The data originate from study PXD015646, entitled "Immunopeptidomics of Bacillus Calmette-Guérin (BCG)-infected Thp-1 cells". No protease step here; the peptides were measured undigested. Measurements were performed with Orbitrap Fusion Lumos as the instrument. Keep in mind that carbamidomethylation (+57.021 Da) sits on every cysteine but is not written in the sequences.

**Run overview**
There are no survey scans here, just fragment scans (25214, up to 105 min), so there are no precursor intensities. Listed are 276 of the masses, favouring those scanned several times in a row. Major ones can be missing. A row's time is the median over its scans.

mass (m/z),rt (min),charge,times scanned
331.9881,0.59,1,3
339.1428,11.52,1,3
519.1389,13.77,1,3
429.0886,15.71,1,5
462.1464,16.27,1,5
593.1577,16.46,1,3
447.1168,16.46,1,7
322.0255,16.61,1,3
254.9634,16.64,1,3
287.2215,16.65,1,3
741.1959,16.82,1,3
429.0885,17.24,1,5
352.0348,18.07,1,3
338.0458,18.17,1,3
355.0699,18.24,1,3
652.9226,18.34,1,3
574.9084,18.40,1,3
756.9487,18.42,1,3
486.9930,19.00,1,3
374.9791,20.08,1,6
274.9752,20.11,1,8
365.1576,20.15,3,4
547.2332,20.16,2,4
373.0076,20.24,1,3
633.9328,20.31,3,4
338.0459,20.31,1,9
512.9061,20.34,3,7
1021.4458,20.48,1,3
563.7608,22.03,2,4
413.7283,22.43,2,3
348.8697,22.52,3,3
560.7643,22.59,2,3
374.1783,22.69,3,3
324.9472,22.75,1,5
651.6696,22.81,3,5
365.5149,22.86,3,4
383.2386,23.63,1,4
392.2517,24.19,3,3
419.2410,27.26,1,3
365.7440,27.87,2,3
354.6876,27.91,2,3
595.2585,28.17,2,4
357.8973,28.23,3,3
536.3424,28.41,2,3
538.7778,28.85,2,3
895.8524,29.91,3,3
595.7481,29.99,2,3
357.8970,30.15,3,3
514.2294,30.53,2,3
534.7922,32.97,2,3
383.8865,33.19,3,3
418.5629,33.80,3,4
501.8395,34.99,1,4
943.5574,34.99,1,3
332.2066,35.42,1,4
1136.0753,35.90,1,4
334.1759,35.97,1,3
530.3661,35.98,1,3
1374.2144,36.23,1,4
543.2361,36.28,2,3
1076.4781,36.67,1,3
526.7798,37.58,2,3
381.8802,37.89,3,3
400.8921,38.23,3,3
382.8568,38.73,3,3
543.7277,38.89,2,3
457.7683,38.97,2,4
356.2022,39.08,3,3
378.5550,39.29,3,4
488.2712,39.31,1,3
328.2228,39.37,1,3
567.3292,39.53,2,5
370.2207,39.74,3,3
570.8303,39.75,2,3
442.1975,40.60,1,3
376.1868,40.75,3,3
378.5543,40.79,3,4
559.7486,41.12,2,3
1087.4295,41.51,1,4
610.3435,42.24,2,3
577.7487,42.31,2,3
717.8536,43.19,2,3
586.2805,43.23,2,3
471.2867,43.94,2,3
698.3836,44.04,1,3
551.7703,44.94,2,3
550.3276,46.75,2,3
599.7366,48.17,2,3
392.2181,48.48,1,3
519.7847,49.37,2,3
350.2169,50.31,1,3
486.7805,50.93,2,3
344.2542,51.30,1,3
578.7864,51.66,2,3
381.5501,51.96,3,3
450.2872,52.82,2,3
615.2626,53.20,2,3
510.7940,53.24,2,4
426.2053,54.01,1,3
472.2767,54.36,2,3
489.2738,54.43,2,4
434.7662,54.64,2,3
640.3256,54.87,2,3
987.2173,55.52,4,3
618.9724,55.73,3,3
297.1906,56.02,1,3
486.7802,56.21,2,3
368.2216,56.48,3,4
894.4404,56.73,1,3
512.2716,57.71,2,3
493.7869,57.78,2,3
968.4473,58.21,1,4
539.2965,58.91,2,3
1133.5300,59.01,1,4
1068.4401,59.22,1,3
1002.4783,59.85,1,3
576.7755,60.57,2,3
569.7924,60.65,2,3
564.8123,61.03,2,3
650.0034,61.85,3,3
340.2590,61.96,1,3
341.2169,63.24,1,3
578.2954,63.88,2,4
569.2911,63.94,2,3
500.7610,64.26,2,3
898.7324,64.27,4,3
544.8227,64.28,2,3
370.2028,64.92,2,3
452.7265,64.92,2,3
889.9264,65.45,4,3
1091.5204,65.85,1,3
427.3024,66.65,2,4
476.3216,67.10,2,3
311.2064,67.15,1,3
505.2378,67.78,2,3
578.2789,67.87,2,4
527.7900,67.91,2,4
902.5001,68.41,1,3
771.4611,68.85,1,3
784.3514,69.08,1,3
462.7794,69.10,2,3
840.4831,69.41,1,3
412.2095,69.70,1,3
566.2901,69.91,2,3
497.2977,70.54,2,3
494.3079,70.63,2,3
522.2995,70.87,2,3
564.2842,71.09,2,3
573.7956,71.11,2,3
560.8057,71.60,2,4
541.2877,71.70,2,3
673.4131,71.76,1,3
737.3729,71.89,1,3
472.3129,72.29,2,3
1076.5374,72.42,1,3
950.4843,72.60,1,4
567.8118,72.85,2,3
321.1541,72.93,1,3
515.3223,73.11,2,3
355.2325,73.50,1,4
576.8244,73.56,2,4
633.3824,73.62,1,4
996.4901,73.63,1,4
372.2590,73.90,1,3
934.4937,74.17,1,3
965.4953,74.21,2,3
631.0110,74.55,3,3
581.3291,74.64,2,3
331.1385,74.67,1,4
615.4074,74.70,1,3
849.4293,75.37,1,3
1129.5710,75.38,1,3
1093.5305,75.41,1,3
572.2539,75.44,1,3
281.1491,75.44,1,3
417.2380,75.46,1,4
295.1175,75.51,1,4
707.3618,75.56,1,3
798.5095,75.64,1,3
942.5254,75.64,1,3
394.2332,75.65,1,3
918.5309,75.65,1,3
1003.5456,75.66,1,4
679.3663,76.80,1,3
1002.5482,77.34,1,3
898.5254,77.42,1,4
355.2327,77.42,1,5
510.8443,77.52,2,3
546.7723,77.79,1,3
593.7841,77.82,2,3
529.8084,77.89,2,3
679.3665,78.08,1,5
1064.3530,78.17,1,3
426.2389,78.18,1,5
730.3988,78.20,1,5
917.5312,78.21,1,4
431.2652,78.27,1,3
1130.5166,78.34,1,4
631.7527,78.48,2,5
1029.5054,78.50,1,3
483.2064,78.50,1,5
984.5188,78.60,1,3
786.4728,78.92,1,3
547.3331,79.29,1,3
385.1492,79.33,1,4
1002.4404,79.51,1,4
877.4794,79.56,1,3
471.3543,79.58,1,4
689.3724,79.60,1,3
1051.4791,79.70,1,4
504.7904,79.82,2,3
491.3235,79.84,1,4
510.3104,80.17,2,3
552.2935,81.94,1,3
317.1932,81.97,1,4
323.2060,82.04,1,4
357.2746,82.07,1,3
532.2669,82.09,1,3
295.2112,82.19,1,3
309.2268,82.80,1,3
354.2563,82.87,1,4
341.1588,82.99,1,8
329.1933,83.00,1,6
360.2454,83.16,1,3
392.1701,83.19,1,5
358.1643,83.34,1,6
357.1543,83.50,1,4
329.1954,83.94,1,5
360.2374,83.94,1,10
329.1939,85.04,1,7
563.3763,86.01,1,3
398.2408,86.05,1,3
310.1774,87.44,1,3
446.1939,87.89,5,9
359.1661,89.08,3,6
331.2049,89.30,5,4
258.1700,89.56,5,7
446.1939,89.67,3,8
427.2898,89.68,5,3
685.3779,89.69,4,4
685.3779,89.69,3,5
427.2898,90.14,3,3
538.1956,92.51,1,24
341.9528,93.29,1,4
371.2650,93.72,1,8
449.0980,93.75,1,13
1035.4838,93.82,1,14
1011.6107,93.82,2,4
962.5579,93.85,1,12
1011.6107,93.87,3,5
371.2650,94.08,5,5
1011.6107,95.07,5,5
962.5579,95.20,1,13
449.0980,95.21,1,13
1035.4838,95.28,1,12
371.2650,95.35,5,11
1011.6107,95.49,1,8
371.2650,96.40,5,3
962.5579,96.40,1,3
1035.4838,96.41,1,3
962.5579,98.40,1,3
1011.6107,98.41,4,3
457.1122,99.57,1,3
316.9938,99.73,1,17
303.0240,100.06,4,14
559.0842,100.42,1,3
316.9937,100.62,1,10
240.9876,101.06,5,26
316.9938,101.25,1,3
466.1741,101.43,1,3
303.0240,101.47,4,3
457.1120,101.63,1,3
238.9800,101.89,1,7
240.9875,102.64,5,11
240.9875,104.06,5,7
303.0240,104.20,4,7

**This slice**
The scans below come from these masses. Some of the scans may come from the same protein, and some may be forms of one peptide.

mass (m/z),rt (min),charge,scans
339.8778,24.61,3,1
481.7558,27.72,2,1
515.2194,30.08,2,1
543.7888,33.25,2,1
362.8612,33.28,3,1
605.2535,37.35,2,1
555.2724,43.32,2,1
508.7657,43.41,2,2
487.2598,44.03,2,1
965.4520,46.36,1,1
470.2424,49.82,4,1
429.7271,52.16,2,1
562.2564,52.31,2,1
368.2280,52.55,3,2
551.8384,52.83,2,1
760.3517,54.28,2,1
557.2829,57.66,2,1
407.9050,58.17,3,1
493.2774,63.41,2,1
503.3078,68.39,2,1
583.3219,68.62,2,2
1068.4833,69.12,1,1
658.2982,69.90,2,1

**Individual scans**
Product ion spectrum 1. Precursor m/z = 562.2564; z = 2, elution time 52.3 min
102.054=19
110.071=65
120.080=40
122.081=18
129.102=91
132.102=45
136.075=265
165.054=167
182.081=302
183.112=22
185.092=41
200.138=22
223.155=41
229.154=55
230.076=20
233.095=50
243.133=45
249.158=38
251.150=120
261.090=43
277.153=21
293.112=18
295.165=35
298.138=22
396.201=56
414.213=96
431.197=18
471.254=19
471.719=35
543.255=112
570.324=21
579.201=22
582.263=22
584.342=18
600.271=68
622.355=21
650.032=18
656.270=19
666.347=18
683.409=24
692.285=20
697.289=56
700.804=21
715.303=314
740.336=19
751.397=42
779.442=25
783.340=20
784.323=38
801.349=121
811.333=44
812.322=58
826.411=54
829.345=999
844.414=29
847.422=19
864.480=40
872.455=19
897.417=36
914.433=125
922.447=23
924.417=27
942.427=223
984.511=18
Annotated peaks: 102.054 (imm(E)) | 110.071 (imm(H)) | 136.075 (imm(Y)) | 182.081 (y1) | 223.155 (a2) | 230.076 (internal DN) | 251.150 (b2) | 277.153 (y2-H2O) | 293.112 (internal YE) | 295.165 (y2) | 396.201 (b3-H2O) | 414.213 (b3) | 471.719 (b8^2) | 543.255 (b4) | 582.263 (b5-H2O) | 600.271 (b5) | 692.285 (y6-H2O) | 697.289 (b6-H2O) | 715.303 (b6) | 801.349 (a7) | 811.333 (b7-H2O) | 812.322 (b7-NH3) | 829.345 (b7) | 914.433 (a8) | 924.417 (b8-H2O) | 942.427 (b8)
Sequence: HLYEGDNLY (99%)

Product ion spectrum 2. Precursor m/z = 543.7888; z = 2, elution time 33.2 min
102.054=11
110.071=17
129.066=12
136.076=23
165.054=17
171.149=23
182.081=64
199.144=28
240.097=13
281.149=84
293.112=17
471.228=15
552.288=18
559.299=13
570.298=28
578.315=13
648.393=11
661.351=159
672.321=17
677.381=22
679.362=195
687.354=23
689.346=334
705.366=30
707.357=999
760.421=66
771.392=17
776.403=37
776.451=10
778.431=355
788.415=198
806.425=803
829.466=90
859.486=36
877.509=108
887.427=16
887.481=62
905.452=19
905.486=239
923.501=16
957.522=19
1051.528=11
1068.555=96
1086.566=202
Annotated peaks: 102.054 (a1) | 110.071 (imm(H)) | 136.076 (imm(Y)) | 171.149 (internal VV-CO) | 182.081 (y1) | 199.144 (internal VV) | 240.097 (b2-H2O) | 281.149 (y2) | 471.228 (b4) | 552.288 (b5-H2O) | 570.298 (b5) | 679.362 (a6) | 689.346 (b6-H2O) | 707.357 (b6) | 778.431 (a7) | 788.415 (b7-H2O) | 806.425 (b7) | 829.466 (y7) | 887.481 (b8-H2O) | 905.486 (b8) | 957.522 (y8) | 1086.566 (prec)
Sequence: EQGRVHVVY (99%)

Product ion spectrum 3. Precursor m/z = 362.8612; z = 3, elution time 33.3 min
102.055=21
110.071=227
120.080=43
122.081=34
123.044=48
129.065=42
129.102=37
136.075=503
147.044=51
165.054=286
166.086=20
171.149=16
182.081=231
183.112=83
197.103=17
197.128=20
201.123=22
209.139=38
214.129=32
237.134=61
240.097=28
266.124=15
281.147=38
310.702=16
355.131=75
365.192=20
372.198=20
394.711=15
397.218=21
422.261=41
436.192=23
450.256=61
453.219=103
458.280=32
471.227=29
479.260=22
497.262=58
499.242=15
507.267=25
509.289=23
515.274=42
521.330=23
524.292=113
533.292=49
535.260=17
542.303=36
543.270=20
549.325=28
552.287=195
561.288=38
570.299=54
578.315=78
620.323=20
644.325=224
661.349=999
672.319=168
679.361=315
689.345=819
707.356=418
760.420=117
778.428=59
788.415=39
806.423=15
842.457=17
The same neutral mass as scan 2, at another charge and at about the same time. Shared peaks include scan 2's b4, b5, b6, b7, y1 and y2.
Annotated peaks: 102.055 (a1) | 110.071 (imm(H)) | 136.075 (imm(Y)) | 182.081 (y1) | 209.139 (internal VH-CO) | 214.129 (internal GR) | 237.134 (internal VH) | 240.097 (b2-H2O) | 281.147 (y2) | 394.711 (b7-H2O^2) | 450.256 (internal GRVH) | 453.219 (b4-H2O) | 471.227 (b4) | 479.260 (y8^2) | 542.303 (a5) | 552.287 (b5-H2O) | 570.299 (b5) | 679.361 (a6) | 689.345 (b6-H2O) | 707.356 (b6) | 778.428 (a7) | 788.415 (b7-H2O) | 806.423 (b7)
Sequence: EQGRVHVVY (99%)

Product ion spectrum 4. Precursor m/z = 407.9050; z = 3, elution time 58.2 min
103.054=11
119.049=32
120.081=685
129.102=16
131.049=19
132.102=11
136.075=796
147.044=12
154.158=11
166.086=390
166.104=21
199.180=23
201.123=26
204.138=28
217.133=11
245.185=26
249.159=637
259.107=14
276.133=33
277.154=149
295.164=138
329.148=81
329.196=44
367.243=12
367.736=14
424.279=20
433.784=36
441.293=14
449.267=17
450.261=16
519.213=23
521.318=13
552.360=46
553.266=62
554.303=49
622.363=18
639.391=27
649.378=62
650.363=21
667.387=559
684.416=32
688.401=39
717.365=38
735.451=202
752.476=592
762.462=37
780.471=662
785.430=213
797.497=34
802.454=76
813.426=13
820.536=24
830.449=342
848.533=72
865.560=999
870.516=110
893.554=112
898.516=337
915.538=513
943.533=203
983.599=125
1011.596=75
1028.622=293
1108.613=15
Annotated peaks: 120.081 (imm(F)) | 136.075 (imm(Y)) | 166.086 (y1) | 329.148 (y2) | 367.243 (b3) | 552.360 (b5) | 554.303 (internal PRGKD) | 639.391 (a6) | 649.378 (b6-H2O) | 650.363 (b6-NH3) | 667.387 (b6) | 752.476 (a7) | 762.462 (b7-H2O) | 780.471 (b7) | 865.560 (a8) | 893.554 (b8) | 1108.613 (y9)
Sequence: LPRGKDLIYF (99%)

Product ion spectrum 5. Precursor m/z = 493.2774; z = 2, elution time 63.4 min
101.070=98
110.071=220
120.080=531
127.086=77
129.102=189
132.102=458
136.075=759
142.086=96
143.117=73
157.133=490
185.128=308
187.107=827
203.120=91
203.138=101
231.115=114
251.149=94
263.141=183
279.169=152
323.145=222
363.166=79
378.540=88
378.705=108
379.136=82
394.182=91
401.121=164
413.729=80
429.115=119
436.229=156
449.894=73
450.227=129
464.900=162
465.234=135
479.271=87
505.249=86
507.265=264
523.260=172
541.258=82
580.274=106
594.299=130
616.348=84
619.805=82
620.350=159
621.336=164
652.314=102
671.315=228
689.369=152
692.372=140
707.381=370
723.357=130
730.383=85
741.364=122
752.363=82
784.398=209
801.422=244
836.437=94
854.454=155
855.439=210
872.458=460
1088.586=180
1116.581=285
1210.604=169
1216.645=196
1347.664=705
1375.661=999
Annotated peaks: 110.071 (imm(H)) | 120.080 (imm(F)) | 132.102 (y1) | 157.133 (a2) | 185.128 (b2) | 279.169 (y2) | 323.145 (internal ANH) | 394.182 (internal AANH) | 436.229 (internal ANHL) | 479.271 (a5) | 507.265 (b5) | 616.348 (y5) | 620.350 (b6) | 689.369 (b7-H2O) | 707.381 (b7) | 730.383 (y6) | 784.398 (y7-NH3) | 801.422 (y7) | 836.437 (b8-H2O) | 854.454 (b8) | 855.439 (y8-NH3) | 872.458 (y8)
Sequence: LAANHLSFL (99%)

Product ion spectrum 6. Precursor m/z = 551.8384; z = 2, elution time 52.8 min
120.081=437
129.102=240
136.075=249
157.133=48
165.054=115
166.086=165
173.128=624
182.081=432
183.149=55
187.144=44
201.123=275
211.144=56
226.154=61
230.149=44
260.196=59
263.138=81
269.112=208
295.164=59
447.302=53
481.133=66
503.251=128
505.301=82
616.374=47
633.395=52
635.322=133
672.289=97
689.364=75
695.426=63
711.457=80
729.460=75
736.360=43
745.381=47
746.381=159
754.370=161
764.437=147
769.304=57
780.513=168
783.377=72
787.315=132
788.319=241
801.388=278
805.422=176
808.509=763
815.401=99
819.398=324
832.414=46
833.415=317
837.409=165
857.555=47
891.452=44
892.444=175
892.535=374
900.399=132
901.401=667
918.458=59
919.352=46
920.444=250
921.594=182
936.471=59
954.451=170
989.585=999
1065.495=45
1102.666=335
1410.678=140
Annotated peaks: 136.075 (imm(Y)) | 182.081 (y1) | 183.149 (a2) | 211.144 (b2) | 295.164 (y2) | 505.301 (y4) | 616.374 (y5-NH3) | 633.395 (y5) | 695.426 (b6) | 764.437 (y6) | 780.513 (a7) | 808.509 (b7) | 892.535 (y7) | 921.594 (b8) | 989.585 (y8) | 1102.666 (prec)
Sequence: LPKMKPLLY (99%)

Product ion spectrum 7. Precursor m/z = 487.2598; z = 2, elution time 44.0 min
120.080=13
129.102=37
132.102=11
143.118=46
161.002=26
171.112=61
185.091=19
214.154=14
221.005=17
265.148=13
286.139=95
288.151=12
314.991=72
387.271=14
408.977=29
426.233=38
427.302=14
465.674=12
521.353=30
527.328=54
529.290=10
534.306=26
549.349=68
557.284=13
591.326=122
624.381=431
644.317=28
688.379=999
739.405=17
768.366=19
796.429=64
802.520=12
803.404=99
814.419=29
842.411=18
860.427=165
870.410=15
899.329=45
Annotated peaks: 132.102 (y1) | 143.118 (a2) | 171.112 (b2) | 286.139 (b3) | 387.271 (y3) | 527.328 (y5-CH4SO) | 534.306 (y4) | 557.284 (internal PGM(ox)RV) | 591.326 (y5) | 624.381 (y6-CH4SO) | 688.379 (y6) | 739.405 (y7-CH4SO) | 796.429 (y8-CH4SO) | 803.404 (y7) | 814.419 (a8) | 842.411 (b8) | 860.427 (y8)
Sequence: LGDPGM(ox)RVL (99%)

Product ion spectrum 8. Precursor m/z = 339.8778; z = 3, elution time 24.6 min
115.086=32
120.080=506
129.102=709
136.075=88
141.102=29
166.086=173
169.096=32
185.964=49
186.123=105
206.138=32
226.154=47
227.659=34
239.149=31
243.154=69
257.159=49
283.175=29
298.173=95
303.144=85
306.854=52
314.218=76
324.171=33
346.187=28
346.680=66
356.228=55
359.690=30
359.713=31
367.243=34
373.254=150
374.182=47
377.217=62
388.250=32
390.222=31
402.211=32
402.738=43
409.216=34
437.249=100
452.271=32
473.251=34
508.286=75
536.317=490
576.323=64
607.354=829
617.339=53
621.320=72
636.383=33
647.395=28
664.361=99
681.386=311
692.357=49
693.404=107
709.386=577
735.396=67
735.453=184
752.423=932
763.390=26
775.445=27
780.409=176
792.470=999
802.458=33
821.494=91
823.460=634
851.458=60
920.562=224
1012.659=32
Annotated peaks: 136.075 (imm(Y)) | 206.138 (b4^2) | 226.154 (b2) | 257.159 (internal GKA) | 283.175 (b3) | 314.218 (internal KGK) | 356.228 (y3-NH3) | 359.713 (y6-NH3^2) | 373.254 (y3) | 452.271 (y8-NH3^2) | 536.317 (y4) | 607.354 (y5) | 735.453 (y6) | 775.445 (y7-NH3) | 792.470 (y7) | 920.562 (y8)
Sequence: PKGKAYRVV (99%)

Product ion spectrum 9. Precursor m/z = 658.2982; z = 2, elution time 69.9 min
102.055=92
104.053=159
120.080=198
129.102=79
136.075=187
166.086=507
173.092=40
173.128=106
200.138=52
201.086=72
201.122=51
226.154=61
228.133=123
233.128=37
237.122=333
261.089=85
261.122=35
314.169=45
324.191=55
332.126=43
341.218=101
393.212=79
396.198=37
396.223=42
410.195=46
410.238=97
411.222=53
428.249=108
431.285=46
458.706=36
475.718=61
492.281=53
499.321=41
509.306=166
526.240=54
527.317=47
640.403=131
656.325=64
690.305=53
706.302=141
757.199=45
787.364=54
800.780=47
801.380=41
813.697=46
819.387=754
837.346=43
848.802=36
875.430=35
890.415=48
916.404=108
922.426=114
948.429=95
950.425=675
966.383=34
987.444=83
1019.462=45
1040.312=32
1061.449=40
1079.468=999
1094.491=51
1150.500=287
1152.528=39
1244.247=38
Annotated peaks: 102.055 (imm(E)) | 104.053 (imm(M)) | 120.080 (imm(F)) | 136.075 (imm(Y)) | 166.086 (y1) | 173.092 (internal EA-CO) | 201.086 (internal EA) | 226.154 (internal PK) | 233.128 (a2) | 237.122 (y2) | 261.089 (internal ME) | 261.122 (b2) | 332.126 (internal MEA) | 410.195 (b7^2) | 475.718 (b8^2) | 656.325 (internal PKDSDL) | 706.302 (b6) | 801.380 (b7-H2O) | 819.387 (b7) | 922.426 (a8) | 950.425 (b8) | 1061.449 (b9-H2O) | 1079.468 (b9) | 1150.500 (b10) | 1152.528 (y10)
Sequence: YPKDSDLMEAF (99%)

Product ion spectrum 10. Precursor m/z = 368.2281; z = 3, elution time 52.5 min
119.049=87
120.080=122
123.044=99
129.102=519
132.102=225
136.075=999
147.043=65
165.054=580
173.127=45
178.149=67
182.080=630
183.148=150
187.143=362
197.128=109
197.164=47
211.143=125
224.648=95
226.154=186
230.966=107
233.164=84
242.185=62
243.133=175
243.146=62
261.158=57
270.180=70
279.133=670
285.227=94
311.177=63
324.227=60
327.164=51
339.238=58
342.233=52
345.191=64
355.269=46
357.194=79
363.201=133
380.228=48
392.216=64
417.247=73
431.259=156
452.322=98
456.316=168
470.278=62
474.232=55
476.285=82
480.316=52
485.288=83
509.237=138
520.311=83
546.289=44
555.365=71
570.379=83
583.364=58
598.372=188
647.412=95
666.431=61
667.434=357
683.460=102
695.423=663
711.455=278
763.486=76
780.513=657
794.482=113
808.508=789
Same neutral mass as scan 6, at another charge and at about the same time. Shared peaks include that scan's b2, b6, b7 and y1.
Annotated peaks: 136.075 (imm(Y)) | 182.080 (y1) | 183.148 (a2) | 211.143 (b2) | 324.227 (internal PLL) | 339.238 (b3) | 357.194 (internal PKM) | 452.322 (internal KPLL) | 470.278 (b4) | 485.288 (internal PKMK) | 570.379 (a5) | 598.372 (b5) | 667.434 (a6) | 695.423 (b6) | 780.513 (a7) | 808.508 (b7)
Sequence: LPKMKPLLY (99%)

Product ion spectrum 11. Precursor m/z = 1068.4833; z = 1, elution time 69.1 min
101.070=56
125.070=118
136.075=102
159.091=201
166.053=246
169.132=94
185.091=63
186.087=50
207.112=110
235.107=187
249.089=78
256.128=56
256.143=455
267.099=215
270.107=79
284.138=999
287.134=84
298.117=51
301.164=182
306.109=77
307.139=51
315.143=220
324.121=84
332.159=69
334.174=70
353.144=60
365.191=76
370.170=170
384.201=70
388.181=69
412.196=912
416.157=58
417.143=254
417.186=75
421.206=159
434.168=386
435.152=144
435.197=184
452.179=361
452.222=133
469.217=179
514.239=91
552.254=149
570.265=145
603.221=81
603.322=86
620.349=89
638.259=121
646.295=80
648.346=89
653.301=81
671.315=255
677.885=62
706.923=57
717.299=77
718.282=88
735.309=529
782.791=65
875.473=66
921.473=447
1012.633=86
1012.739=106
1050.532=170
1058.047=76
Annotated peaks: 101.070 (imm(Q)) | 136.075 (imm(Y)) | 159.091 (imm(W)) | 166.053 (y1) | 207.112 (a2) | 235.107 (b2) | 249.089 (y2-H2O) | 267.099 (y2) | 287.134 (internal QGT) | 306.109 (y3-H2O) | 324.121 (y3) | 334.174 (b3) | 388.181 (y4-CH4SO) | 412.196 (internal PWQ) | 434.168 (y4-H2O) | 435.152 (y4-NH3) | 452.179 (y4) | 469.217 (internal PWQG) | 570.265 (internal PWQGT) | 638.259 (y5) | 671.315 (y6-CH4SO) | 717.299 (y6-H2O) | 718.282 (y6-NH3) | 735.309 (y6)
Sequence: YAVPWQGTM(ox) (99%)

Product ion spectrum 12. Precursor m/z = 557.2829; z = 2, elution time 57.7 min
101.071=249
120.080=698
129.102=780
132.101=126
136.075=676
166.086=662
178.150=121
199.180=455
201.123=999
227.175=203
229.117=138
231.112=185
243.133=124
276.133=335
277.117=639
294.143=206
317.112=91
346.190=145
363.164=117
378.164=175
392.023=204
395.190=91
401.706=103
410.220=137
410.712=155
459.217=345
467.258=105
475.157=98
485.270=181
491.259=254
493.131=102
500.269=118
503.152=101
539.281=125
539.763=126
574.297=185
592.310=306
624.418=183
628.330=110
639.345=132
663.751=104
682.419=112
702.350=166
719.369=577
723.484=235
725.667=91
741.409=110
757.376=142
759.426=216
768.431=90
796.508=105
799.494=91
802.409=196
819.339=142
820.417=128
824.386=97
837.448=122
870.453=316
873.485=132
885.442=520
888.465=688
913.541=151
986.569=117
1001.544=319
Annotated peaks: 101.071 (imm(Q)) | 120.080 (imm(F)) | 136.075 (imm(Y)) | 166.086 (y1) | 201.123 (a2) | 229.117 (b2) | 276.133 (y2-H2O) | 277.117 (y2-NH3) | 294.143 (y2) | 363.164 (internal QAY) | 378.164 (y3-NH3) | 395.190 (y3) | 401.706 (b7-H2O^2) | 410.712 (b7^2) | 467.258 (b4-H2O) | 485.270 (b4) | 491.259 (internal KQAY) | 539.281 (b5-NH3) | 719.369 (b6) | 802.409 (b7-H2O) | 820.417 (b7) | 885.442 (y7)
Sequence: DIKQAYTQF (99%)

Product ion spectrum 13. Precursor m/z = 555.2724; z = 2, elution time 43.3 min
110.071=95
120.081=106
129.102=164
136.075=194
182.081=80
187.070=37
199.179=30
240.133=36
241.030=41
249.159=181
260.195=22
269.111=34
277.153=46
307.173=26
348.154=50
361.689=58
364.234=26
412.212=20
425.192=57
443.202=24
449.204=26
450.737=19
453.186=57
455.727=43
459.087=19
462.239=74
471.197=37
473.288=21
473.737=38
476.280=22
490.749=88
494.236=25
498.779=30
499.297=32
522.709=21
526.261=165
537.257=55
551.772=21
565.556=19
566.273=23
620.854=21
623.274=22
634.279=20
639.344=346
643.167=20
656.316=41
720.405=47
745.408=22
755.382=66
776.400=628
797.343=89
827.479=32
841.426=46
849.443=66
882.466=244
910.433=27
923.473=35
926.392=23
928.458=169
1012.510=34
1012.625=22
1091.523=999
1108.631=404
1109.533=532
Annotated peaks: 110.071 (imm(H)) | 120.081 (imm(F)) | 136.075 (imm(Y)) | 182.081 (y1) | 187.070 (b2) | 269.111 (y2) | 361.689 (b6-H2O^2) | 412.212 (b7-H2O^2) | 443.202 (a4) | 453.186 (b4-H2O) | 455.727 (b8-H2O^2) | 462.239 (y7^2) | 471.197 (b4) | 490.749 (y8^2) | 526.261 (y4) | 566.273 (b5-H2O) | 639.344 (y5) | 776.400 (y6) | 841.426 (b7) | 923.473 (y7) | 928.458 (b8) | 1109.533 (prec)
Sequence: EGFHLRTSY (99%)
Another precursor seems to contribute: LLHDQIEKL, charge 2, m/z 554.82; its peaks: 260.195 (y2) | 364.234 (b3) | 720.405 (b6) | 745.408 (y6) | 849.443 (b7) | 882.466 (y7)

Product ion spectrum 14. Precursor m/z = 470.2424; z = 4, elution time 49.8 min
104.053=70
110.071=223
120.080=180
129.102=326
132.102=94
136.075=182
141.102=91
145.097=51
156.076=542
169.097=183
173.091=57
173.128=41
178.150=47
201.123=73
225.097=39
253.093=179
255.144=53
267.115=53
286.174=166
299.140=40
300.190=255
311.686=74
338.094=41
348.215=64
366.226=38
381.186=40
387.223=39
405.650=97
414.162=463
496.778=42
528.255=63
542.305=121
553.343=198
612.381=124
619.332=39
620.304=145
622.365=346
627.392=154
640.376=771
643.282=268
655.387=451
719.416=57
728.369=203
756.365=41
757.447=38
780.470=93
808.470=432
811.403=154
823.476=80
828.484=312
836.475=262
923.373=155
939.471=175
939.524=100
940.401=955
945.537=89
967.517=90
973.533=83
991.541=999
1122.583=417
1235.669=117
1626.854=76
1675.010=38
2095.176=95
Annotated peaks: 104.053 (imm(M)) | 110.071 (imm(H)) | 120.080 (imm(F)) | 136.075 (imm(Y)) | 156.076 (y1) | 225.097 (a2) | 253.093 (b2) | 255.144 (y2) | 381.186 (b3) | 528.255 (b4) | 643.282 (b5) | 728.369 (a6) | 756.365 (b6) | 757.447 (y6) | 828.484 (y7) | 939.471 (prec^2) | 991.541 (y8) | 1122.583 (y9) | 1235.669 (y10)
Sequence: DHKFDLMYAKRAFVH (99%)
Another precursor seems to contribute: RLSPVSPAL, charge 2, m/z 470.28; its peaks: 132.102 (y1) | 300.190 (y3) | 387.223 (y4) | 553.343 (b5) | 640.376 (b6) | 808.470 (b8)

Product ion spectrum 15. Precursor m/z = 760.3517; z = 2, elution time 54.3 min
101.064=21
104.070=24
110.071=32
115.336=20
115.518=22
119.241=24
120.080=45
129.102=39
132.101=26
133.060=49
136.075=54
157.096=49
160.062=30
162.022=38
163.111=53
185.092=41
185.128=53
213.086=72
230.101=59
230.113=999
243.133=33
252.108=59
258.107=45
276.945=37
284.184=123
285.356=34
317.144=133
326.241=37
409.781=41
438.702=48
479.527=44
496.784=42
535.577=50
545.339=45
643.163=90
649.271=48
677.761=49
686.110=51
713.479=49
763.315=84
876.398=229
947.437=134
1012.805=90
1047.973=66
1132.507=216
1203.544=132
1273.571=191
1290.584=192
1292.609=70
Annotated peaks: 110.071 (imm(H)) | 120.080 (imm(F)) | 133.060 (y1) | 136.075 (imm(Y)) | 157.096 (internal SP-CO) | 185.092 (internal SP) | 185.128 (internal LA) | 213.086 (y2-NH3) | 230.113 (y2) | 252.108 (b2) | 317.144 (y3) | 438.702 (b7^2) | 649.271 (b5) | 763.315 (b6) | 876.398 (b7) | 947.437 (b8) | 1132.507 (b10) | 1203.544 (b11) | 1290.584 (b12)
Sequence: NHSYFNLAGQASPN (99%)

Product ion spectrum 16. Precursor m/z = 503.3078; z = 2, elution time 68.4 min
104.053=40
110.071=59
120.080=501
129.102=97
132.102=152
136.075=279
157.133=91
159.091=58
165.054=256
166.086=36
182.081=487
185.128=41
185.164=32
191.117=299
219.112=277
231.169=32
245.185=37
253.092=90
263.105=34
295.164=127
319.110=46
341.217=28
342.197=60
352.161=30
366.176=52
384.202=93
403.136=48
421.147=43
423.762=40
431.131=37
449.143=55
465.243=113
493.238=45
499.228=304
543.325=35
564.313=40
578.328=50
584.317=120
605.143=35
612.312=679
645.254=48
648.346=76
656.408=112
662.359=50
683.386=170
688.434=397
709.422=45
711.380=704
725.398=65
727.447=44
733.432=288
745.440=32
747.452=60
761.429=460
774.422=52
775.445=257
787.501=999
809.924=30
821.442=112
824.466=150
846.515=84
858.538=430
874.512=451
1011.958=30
Annotated peaks: 120.080 (imm(F)) | 132.102 (y1) | 191.117 (a2) | 219.112 (b2) | 245.185 (y2) | 648.346 (b6) | 688.434 (y6) | 733.432 (a7) | 761.429 (b7) | 787.501 (y7) | 846.515 (a8) | 858.538 (y8) | 874.512 (b8)
Sequence: FAVSRSLLL (99%)

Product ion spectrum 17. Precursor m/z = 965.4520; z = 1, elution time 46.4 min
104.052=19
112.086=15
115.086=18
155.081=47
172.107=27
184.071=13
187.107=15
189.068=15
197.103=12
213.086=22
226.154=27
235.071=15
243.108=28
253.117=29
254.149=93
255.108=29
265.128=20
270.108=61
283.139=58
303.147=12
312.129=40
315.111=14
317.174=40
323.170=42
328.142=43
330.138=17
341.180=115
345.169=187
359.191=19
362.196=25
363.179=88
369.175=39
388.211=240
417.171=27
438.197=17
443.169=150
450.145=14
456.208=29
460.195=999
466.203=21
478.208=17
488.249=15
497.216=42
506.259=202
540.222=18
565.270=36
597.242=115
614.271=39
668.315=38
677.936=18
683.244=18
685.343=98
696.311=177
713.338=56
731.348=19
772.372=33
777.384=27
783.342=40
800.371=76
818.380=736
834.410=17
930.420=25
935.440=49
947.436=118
Annotated peaks: 104.052 (imm(M)) | 112.086 (imm(R-NH3)) | 155.081 (internal PG) | 187.107 (internal VS) | 189.068 (b2) | 213.086 (internal DP) | 253.117 (y2) | 254.149 (internal PGV) | 270.108 (internal DPG) | 317.174 (a3) | 341.180 (internal PGVS) | 345.169 (b3) | 369.175 (internal DPGV) | 443.169 (b4-NH3) | 460.195 (b4) | 488.249 (y5-H2O) | 506.259 (y5) | 540.222 (b5-NH3) | 597.242 (b6-NH3) | 614.271 (b6) | 685.343 (a7) | 696.311 (b7-NH3) | 713.338 (b7) | 772.372 (a8) | 777.384 (y7) | 783.342 (b8-NH3) | 800.371 (b8) | 834.410 (y8) | 947.436 (prec-H2O)
Sequence: MGRDPGVSF (99%)

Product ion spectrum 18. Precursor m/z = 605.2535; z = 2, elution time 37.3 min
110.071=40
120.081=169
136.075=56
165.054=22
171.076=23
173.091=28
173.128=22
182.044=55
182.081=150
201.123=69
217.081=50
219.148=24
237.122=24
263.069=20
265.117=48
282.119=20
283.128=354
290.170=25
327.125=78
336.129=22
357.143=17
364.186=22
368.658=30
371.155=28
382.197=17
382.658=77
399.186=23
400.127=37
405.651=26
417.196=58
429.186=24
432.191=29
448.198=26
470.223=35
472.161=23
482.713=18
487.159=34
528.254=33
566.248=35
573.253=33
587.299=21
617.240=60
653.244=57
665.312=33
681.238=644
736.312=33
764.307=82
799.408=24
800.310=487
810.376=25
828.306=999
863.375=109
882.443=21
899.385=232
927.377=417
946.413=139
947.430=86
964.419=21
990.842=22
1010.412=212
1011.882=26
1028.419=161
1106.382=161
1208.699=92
Annotated peaks: 110.071 (imm(H)) | 120.081 (imm(F)) | 136.075 (imm(Y)) | 173.128 (internal VT-CO) | 182.081 (y1) | 201.123 (internal VT) | 263.069 (b2) | 265.117 (y2-H2O) | 282.119 (internal HSG) | 283.128 (y2) | 336.129 (b3-CH4SO) | 364.186 (y3-H2O) | 382.197 (y3) | 400.127 (b3) | 405.651 (b7-H2O^2) | 429.186 (internal SGHF) | 487.159 (b4) | 573.253 (prec-CH4SO^2) | 617.240 (b6-CH4SO) | 653.244 (a6) | 681.238 (b6) | 764.307 (b7-CH4SO) | 800.310 (a7) | 810.376 (y7) | 828.306 (b7) | 863.375 (b8-CH4SO) | 899.385 (a8) | 927.377 (b8) | 947.430 (y8) | 964.419 (b9-CH4SO) | 1010.412 (b9-H2O) | 1028.419 (b9)
Sequence: DM(ox)HSGHFVTY (99%)

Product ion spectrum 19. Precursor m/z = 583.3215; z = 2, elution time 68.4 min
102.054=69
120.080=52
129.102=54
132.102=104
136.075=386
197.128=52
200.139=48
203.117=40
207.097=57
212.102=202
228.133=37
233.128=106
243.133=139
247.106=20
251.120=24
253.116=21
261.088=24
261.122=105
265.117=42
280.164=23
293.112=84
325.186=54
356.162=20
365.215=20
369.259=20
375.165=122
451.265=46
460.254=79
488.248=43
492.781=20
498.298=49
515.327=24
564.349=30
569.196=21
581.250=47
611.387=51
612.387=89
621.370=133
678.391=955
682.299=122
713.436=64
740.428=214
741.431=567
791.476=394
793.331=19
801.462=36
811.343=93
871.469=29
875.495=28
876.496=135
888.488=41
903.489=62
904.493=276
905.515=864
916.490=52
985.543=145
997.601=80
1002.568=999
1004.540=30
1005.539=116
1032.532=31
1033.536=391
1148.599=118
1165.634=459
Annotated peaks: 136.075 (imm(Y)) | 200.139 (internal NI-CO) | 212.102 (internal PN) | 228.133 (internal NI) | 233.128 (a2) | 261.122 (b2) | 325.186 (internal PNI) | 375.165 (b3) | 451.265 (y3) | 460.254 (a4) | 488.248 (b4) | 492.781 (b9^2) | 564.349 (y4) | 621.370 (y5) | 678.391 (y6) | 791.476 (y7) | 888.488 (y8-NH3) | 905.515 (y8) | 985.543 (y9-NH3) | 1002.568 (y9) | 1165.634 (prec)
Sequence: YPNIGGIIRY (99%)

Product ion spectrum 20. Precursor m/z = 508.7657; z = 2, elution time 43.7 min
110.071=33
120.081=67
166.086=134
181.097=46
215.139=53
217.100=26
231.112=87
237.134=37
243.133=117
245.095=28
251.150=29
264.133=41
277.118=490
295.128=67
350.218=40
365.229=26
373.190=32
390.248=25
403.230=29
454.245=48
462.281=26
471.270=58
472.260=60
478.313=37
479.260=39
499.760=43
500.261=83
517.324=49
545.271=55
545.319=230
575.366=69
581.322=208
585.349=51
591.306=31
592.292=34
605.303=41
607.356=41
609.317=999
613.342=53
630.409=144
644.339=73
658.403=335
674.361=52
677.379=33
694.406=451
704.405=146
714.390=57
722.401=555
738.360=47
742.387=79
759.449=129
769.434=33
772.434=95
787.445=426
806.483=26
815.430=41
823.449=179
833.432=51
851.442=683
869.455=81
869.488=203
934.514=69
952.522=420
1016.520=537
Annotated peaks: 110.071 (imm(H)) | 120.081 (imm(F)) | 166.086 (y1) | 181.097 (b2-CH4SO) | 215.139 (internal IE-CO) | 217.100 (a2) | 237.134 (internal VH) | 243.133 (internal IE) | 245.095 (b2) | 251.150 (internal HI) | 264.133 (y4-H2O^2) | 277.118 (y2-H2O) | 295.128 (y2) | 350.218 (internal VHI) | 365.229 (internal KVH) | 373.190 (b3) | 454.245 (b4-H2O) | 462.281 (internal PKVH) | 472.260 (b4) | 478.313 (internal KVHI) | 479.260 (internal VHIE) | 499.760 (prec-H2O^2) | 545.271 (y4) | 545.319 (b5-CH4SO) | 575.366 (internal PKVHI) | 581.322 (a5) | 591.306 (b5-H2O) | 592.292 (b5-NH3) | 609.317 (b5) | 644.339 (y5) | 658.403 (b6-CH4SO) | 694.406 (a6) | 704.405 (internal PKVHIE) | 722.401 (b6) | 772.434 (y6) | 787.445 (b7-CH4SO) | 823.449 (a7) | 833.432 (b7-H2O) | 851.442 (b7) | 869.488 (y7) | 1016.520 (prec)
Sequence: M(ox)PKVHIEF (99%)

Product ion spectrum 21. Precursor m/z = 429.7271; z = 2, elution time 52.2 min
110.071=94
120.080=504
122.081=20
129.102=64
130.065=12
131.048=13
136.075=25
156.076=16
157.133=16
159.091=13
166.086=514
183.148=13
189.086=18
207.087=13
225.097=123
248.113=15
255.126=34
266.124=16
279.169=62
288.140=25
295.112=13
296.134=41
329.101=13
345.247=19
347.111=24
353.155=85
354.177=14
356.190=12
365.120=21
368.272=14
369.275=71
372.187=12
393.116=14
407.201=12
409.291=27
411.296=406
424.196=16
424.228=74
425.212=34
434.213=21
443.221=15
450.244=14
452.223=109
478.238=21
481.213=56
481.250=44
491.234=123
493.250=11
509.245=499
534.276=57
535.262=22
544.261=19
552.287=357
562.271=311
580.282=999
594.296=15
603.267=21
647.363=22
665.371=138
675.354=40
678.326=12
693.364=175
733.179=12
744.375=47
Annotated peaks: 110.071 (imm(H)) | 120.080 (imm(F)) | 166.086 (y1) | 207.087 (b2-H2O) | 225.097 (b2) | 255.126 (b6^2) | 279.169 (y2) | 296.134 (b3) | 353.155 (b4) | 424.228 (a5) | 434.213 (b5-H2O) | 452.223 (b5) | 481.250 (a6) | 491.234 (b6-H2O) | 509.245 (b6) | 552.287 (a7) | 562.271 (b7-H2O) | 580.282 (b7) | 665.371 (a8) | 675.354 (b8-H2O) | 693.364 (b8)
Sequence: HSAGVGAIF (99%)

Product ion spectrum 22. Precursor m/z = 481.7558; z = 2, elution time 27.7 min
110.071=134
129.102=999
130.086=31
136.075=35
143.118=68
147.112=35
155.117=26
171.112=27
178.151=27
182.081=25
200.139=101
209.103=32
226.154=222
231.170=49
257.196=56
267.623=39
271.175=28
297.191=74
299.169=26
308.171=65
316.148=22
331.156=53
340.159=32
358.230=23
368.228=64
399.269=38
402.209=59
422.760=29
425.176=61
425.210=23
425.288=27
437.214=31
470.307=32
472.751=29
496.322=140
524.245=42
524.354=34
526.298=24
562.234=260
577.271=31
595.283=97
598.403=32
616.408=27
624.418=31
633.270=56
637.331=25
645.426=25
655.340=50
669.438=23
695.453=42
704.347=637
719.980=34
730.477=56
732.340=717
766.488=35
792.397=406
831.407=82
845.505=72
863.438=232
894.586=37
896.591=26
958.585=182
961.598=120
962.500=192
Annotated peaks: 110.071 (imm(H)) | 143.118 (a2) | 171.112 (b2) | 231.170 (y2) | 308.171 (b3) | 368.228 (y3) | 425.176 (internal HETG) | 437.214 (b4) | 472.751 (prec-H2O^2) | 526.298 (y5) | 577.271 (b6-H2O) | 595.283 (b6) | 637.331 (y6-H2O) | 655.340 (y6) | 704.347 (a7) | 732.340 (b7) | 792.397 (y7) | 831.407 (b8) | 863.438 (y8) | 962.500 (prec)
Sequence: VAHETGHVL (99%)

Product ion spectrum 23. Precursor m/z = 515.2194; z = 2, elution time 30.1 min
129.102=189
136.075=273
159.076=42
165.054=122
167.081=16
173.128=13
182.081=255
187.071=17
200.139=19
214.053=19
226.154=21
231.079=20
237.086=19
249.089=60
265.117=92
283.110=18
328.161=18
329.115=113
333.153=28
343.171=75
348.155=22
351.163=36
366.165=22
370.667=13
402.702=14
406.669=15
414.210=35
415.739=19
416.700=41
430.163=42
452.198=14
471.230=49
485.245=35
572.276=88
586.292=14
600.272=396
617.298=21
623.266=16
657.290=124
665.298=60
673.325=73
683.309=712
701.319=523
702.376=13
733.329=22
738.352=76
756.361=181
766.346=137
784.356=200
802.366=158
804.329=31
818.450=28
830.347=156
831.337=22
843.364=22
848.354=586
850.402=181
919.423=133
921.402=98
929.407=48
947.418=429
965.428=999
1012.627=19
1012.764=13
Annotated peaks: 136.075 (imm(Y)) | 159.076 (a2) | 182.081 (y1) | 187.071 (b2) | 231.079 (internal TM(ox)-H2O) | 249.089 (internal TM(ox)) | 265.117 (y2-CH4SO) | 329.115 (y2) | 343.171 (b3) | 351.163 (b7^2) | 366.165 (y3-CH4SO) | 414.210 (b4) | 430.163 (y3) | 471.230 (b5) | 572.276 (a6) | 600.272 (b6) | 623.266 (y6-CH4SO) | 673.325 (a7) | 683.309 (b7-H2O) | 701.319 (b7) | 784.356 (b8-CH4SO) | 830.347 (b8-H2O) | 843.364 (y7) | 848.354 (b8) | 850.402 (y8-CH4SO)
Sequence: DARAGETM(ox)Y (99%)

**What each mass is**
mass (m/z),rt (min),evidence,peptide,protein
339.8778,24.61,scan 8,PKGKAYRVV,DMAC1
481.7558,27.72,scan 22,VAHETGHVL,ADAMTS2 (or a close relative)
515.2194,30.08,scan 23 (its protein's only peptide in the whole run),DARAGETM(ox)Y,ECT2 (rests on one peptide)
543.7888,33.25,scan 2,EQGRVHVVY,ADAMTS2
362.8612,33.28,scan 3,EQGRVHVVY,ADAMTS2
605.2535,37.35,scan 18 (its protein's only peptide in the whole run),DM(ox)HSGHFVTY,USP30 (rests on one peptide)
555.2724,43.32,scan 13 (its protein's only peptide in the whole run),EGFHLRTSY,BPTF (rests on one peptide)
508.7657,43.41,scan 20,M(ox)PKVHIEF,HDLBP
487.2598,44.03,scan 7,LGDPGM(ox)RVL,NLRP3
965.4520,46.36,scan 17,MGRDPGVSF,ZWINT
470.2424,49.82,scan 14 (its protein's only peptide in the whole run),DHKFDLMYAKRAFVH,TUBA1A (or a close relative) (rests on one peptide)
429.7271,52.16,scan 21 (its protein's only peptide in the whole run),HSAGVGAIF,RXRB (or a close relative) (rests on one peptide)
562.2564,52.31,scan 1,HLYEGDNLY,TTC7A
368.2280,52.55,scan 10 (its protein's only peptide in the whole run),LPKMKPLLY,GLB1 (rests on one peptide)
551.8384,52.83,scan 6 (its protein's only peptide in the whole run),LPKMKPLLY,GLB1 (rests on one peptide)
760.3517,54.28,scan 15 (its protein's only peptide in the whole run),NHSYFNLAGQASPN,GALM (rests on one peptide)
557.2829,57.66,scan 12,DIKQAYTQF,PSMA4
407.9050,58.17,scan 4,LPRGKDLIYF,FBXL5
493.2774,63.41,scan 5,LAANHLSFL,TCIRG1
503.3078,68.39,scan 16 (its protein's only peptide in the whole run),FAVSRSLLL,NAT8L (rests on one peptide)
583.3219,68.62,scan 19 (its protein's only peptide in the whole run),YPNIGGIIRY,SLC38A9 (rests on one peptide)
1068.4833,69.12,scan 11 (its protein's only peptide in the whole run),YAVPWQGTM(ox),CST3 (rests on one peptide)
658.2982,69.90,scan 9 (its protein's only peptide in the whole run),YPKDSDLMEAF,RAD1 (rests on one peptide)

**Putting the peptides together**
- Scans 2, 3 and 22: 2 peptides of A disintegrin and metalloproteinase with thrombospondin motifs 2 (ADAMTS2, O95450, Homo sapiens). These scans cover residues 204-212 and 406-414 of its 1211 residues. 1 of the peptides could also come from a close relative.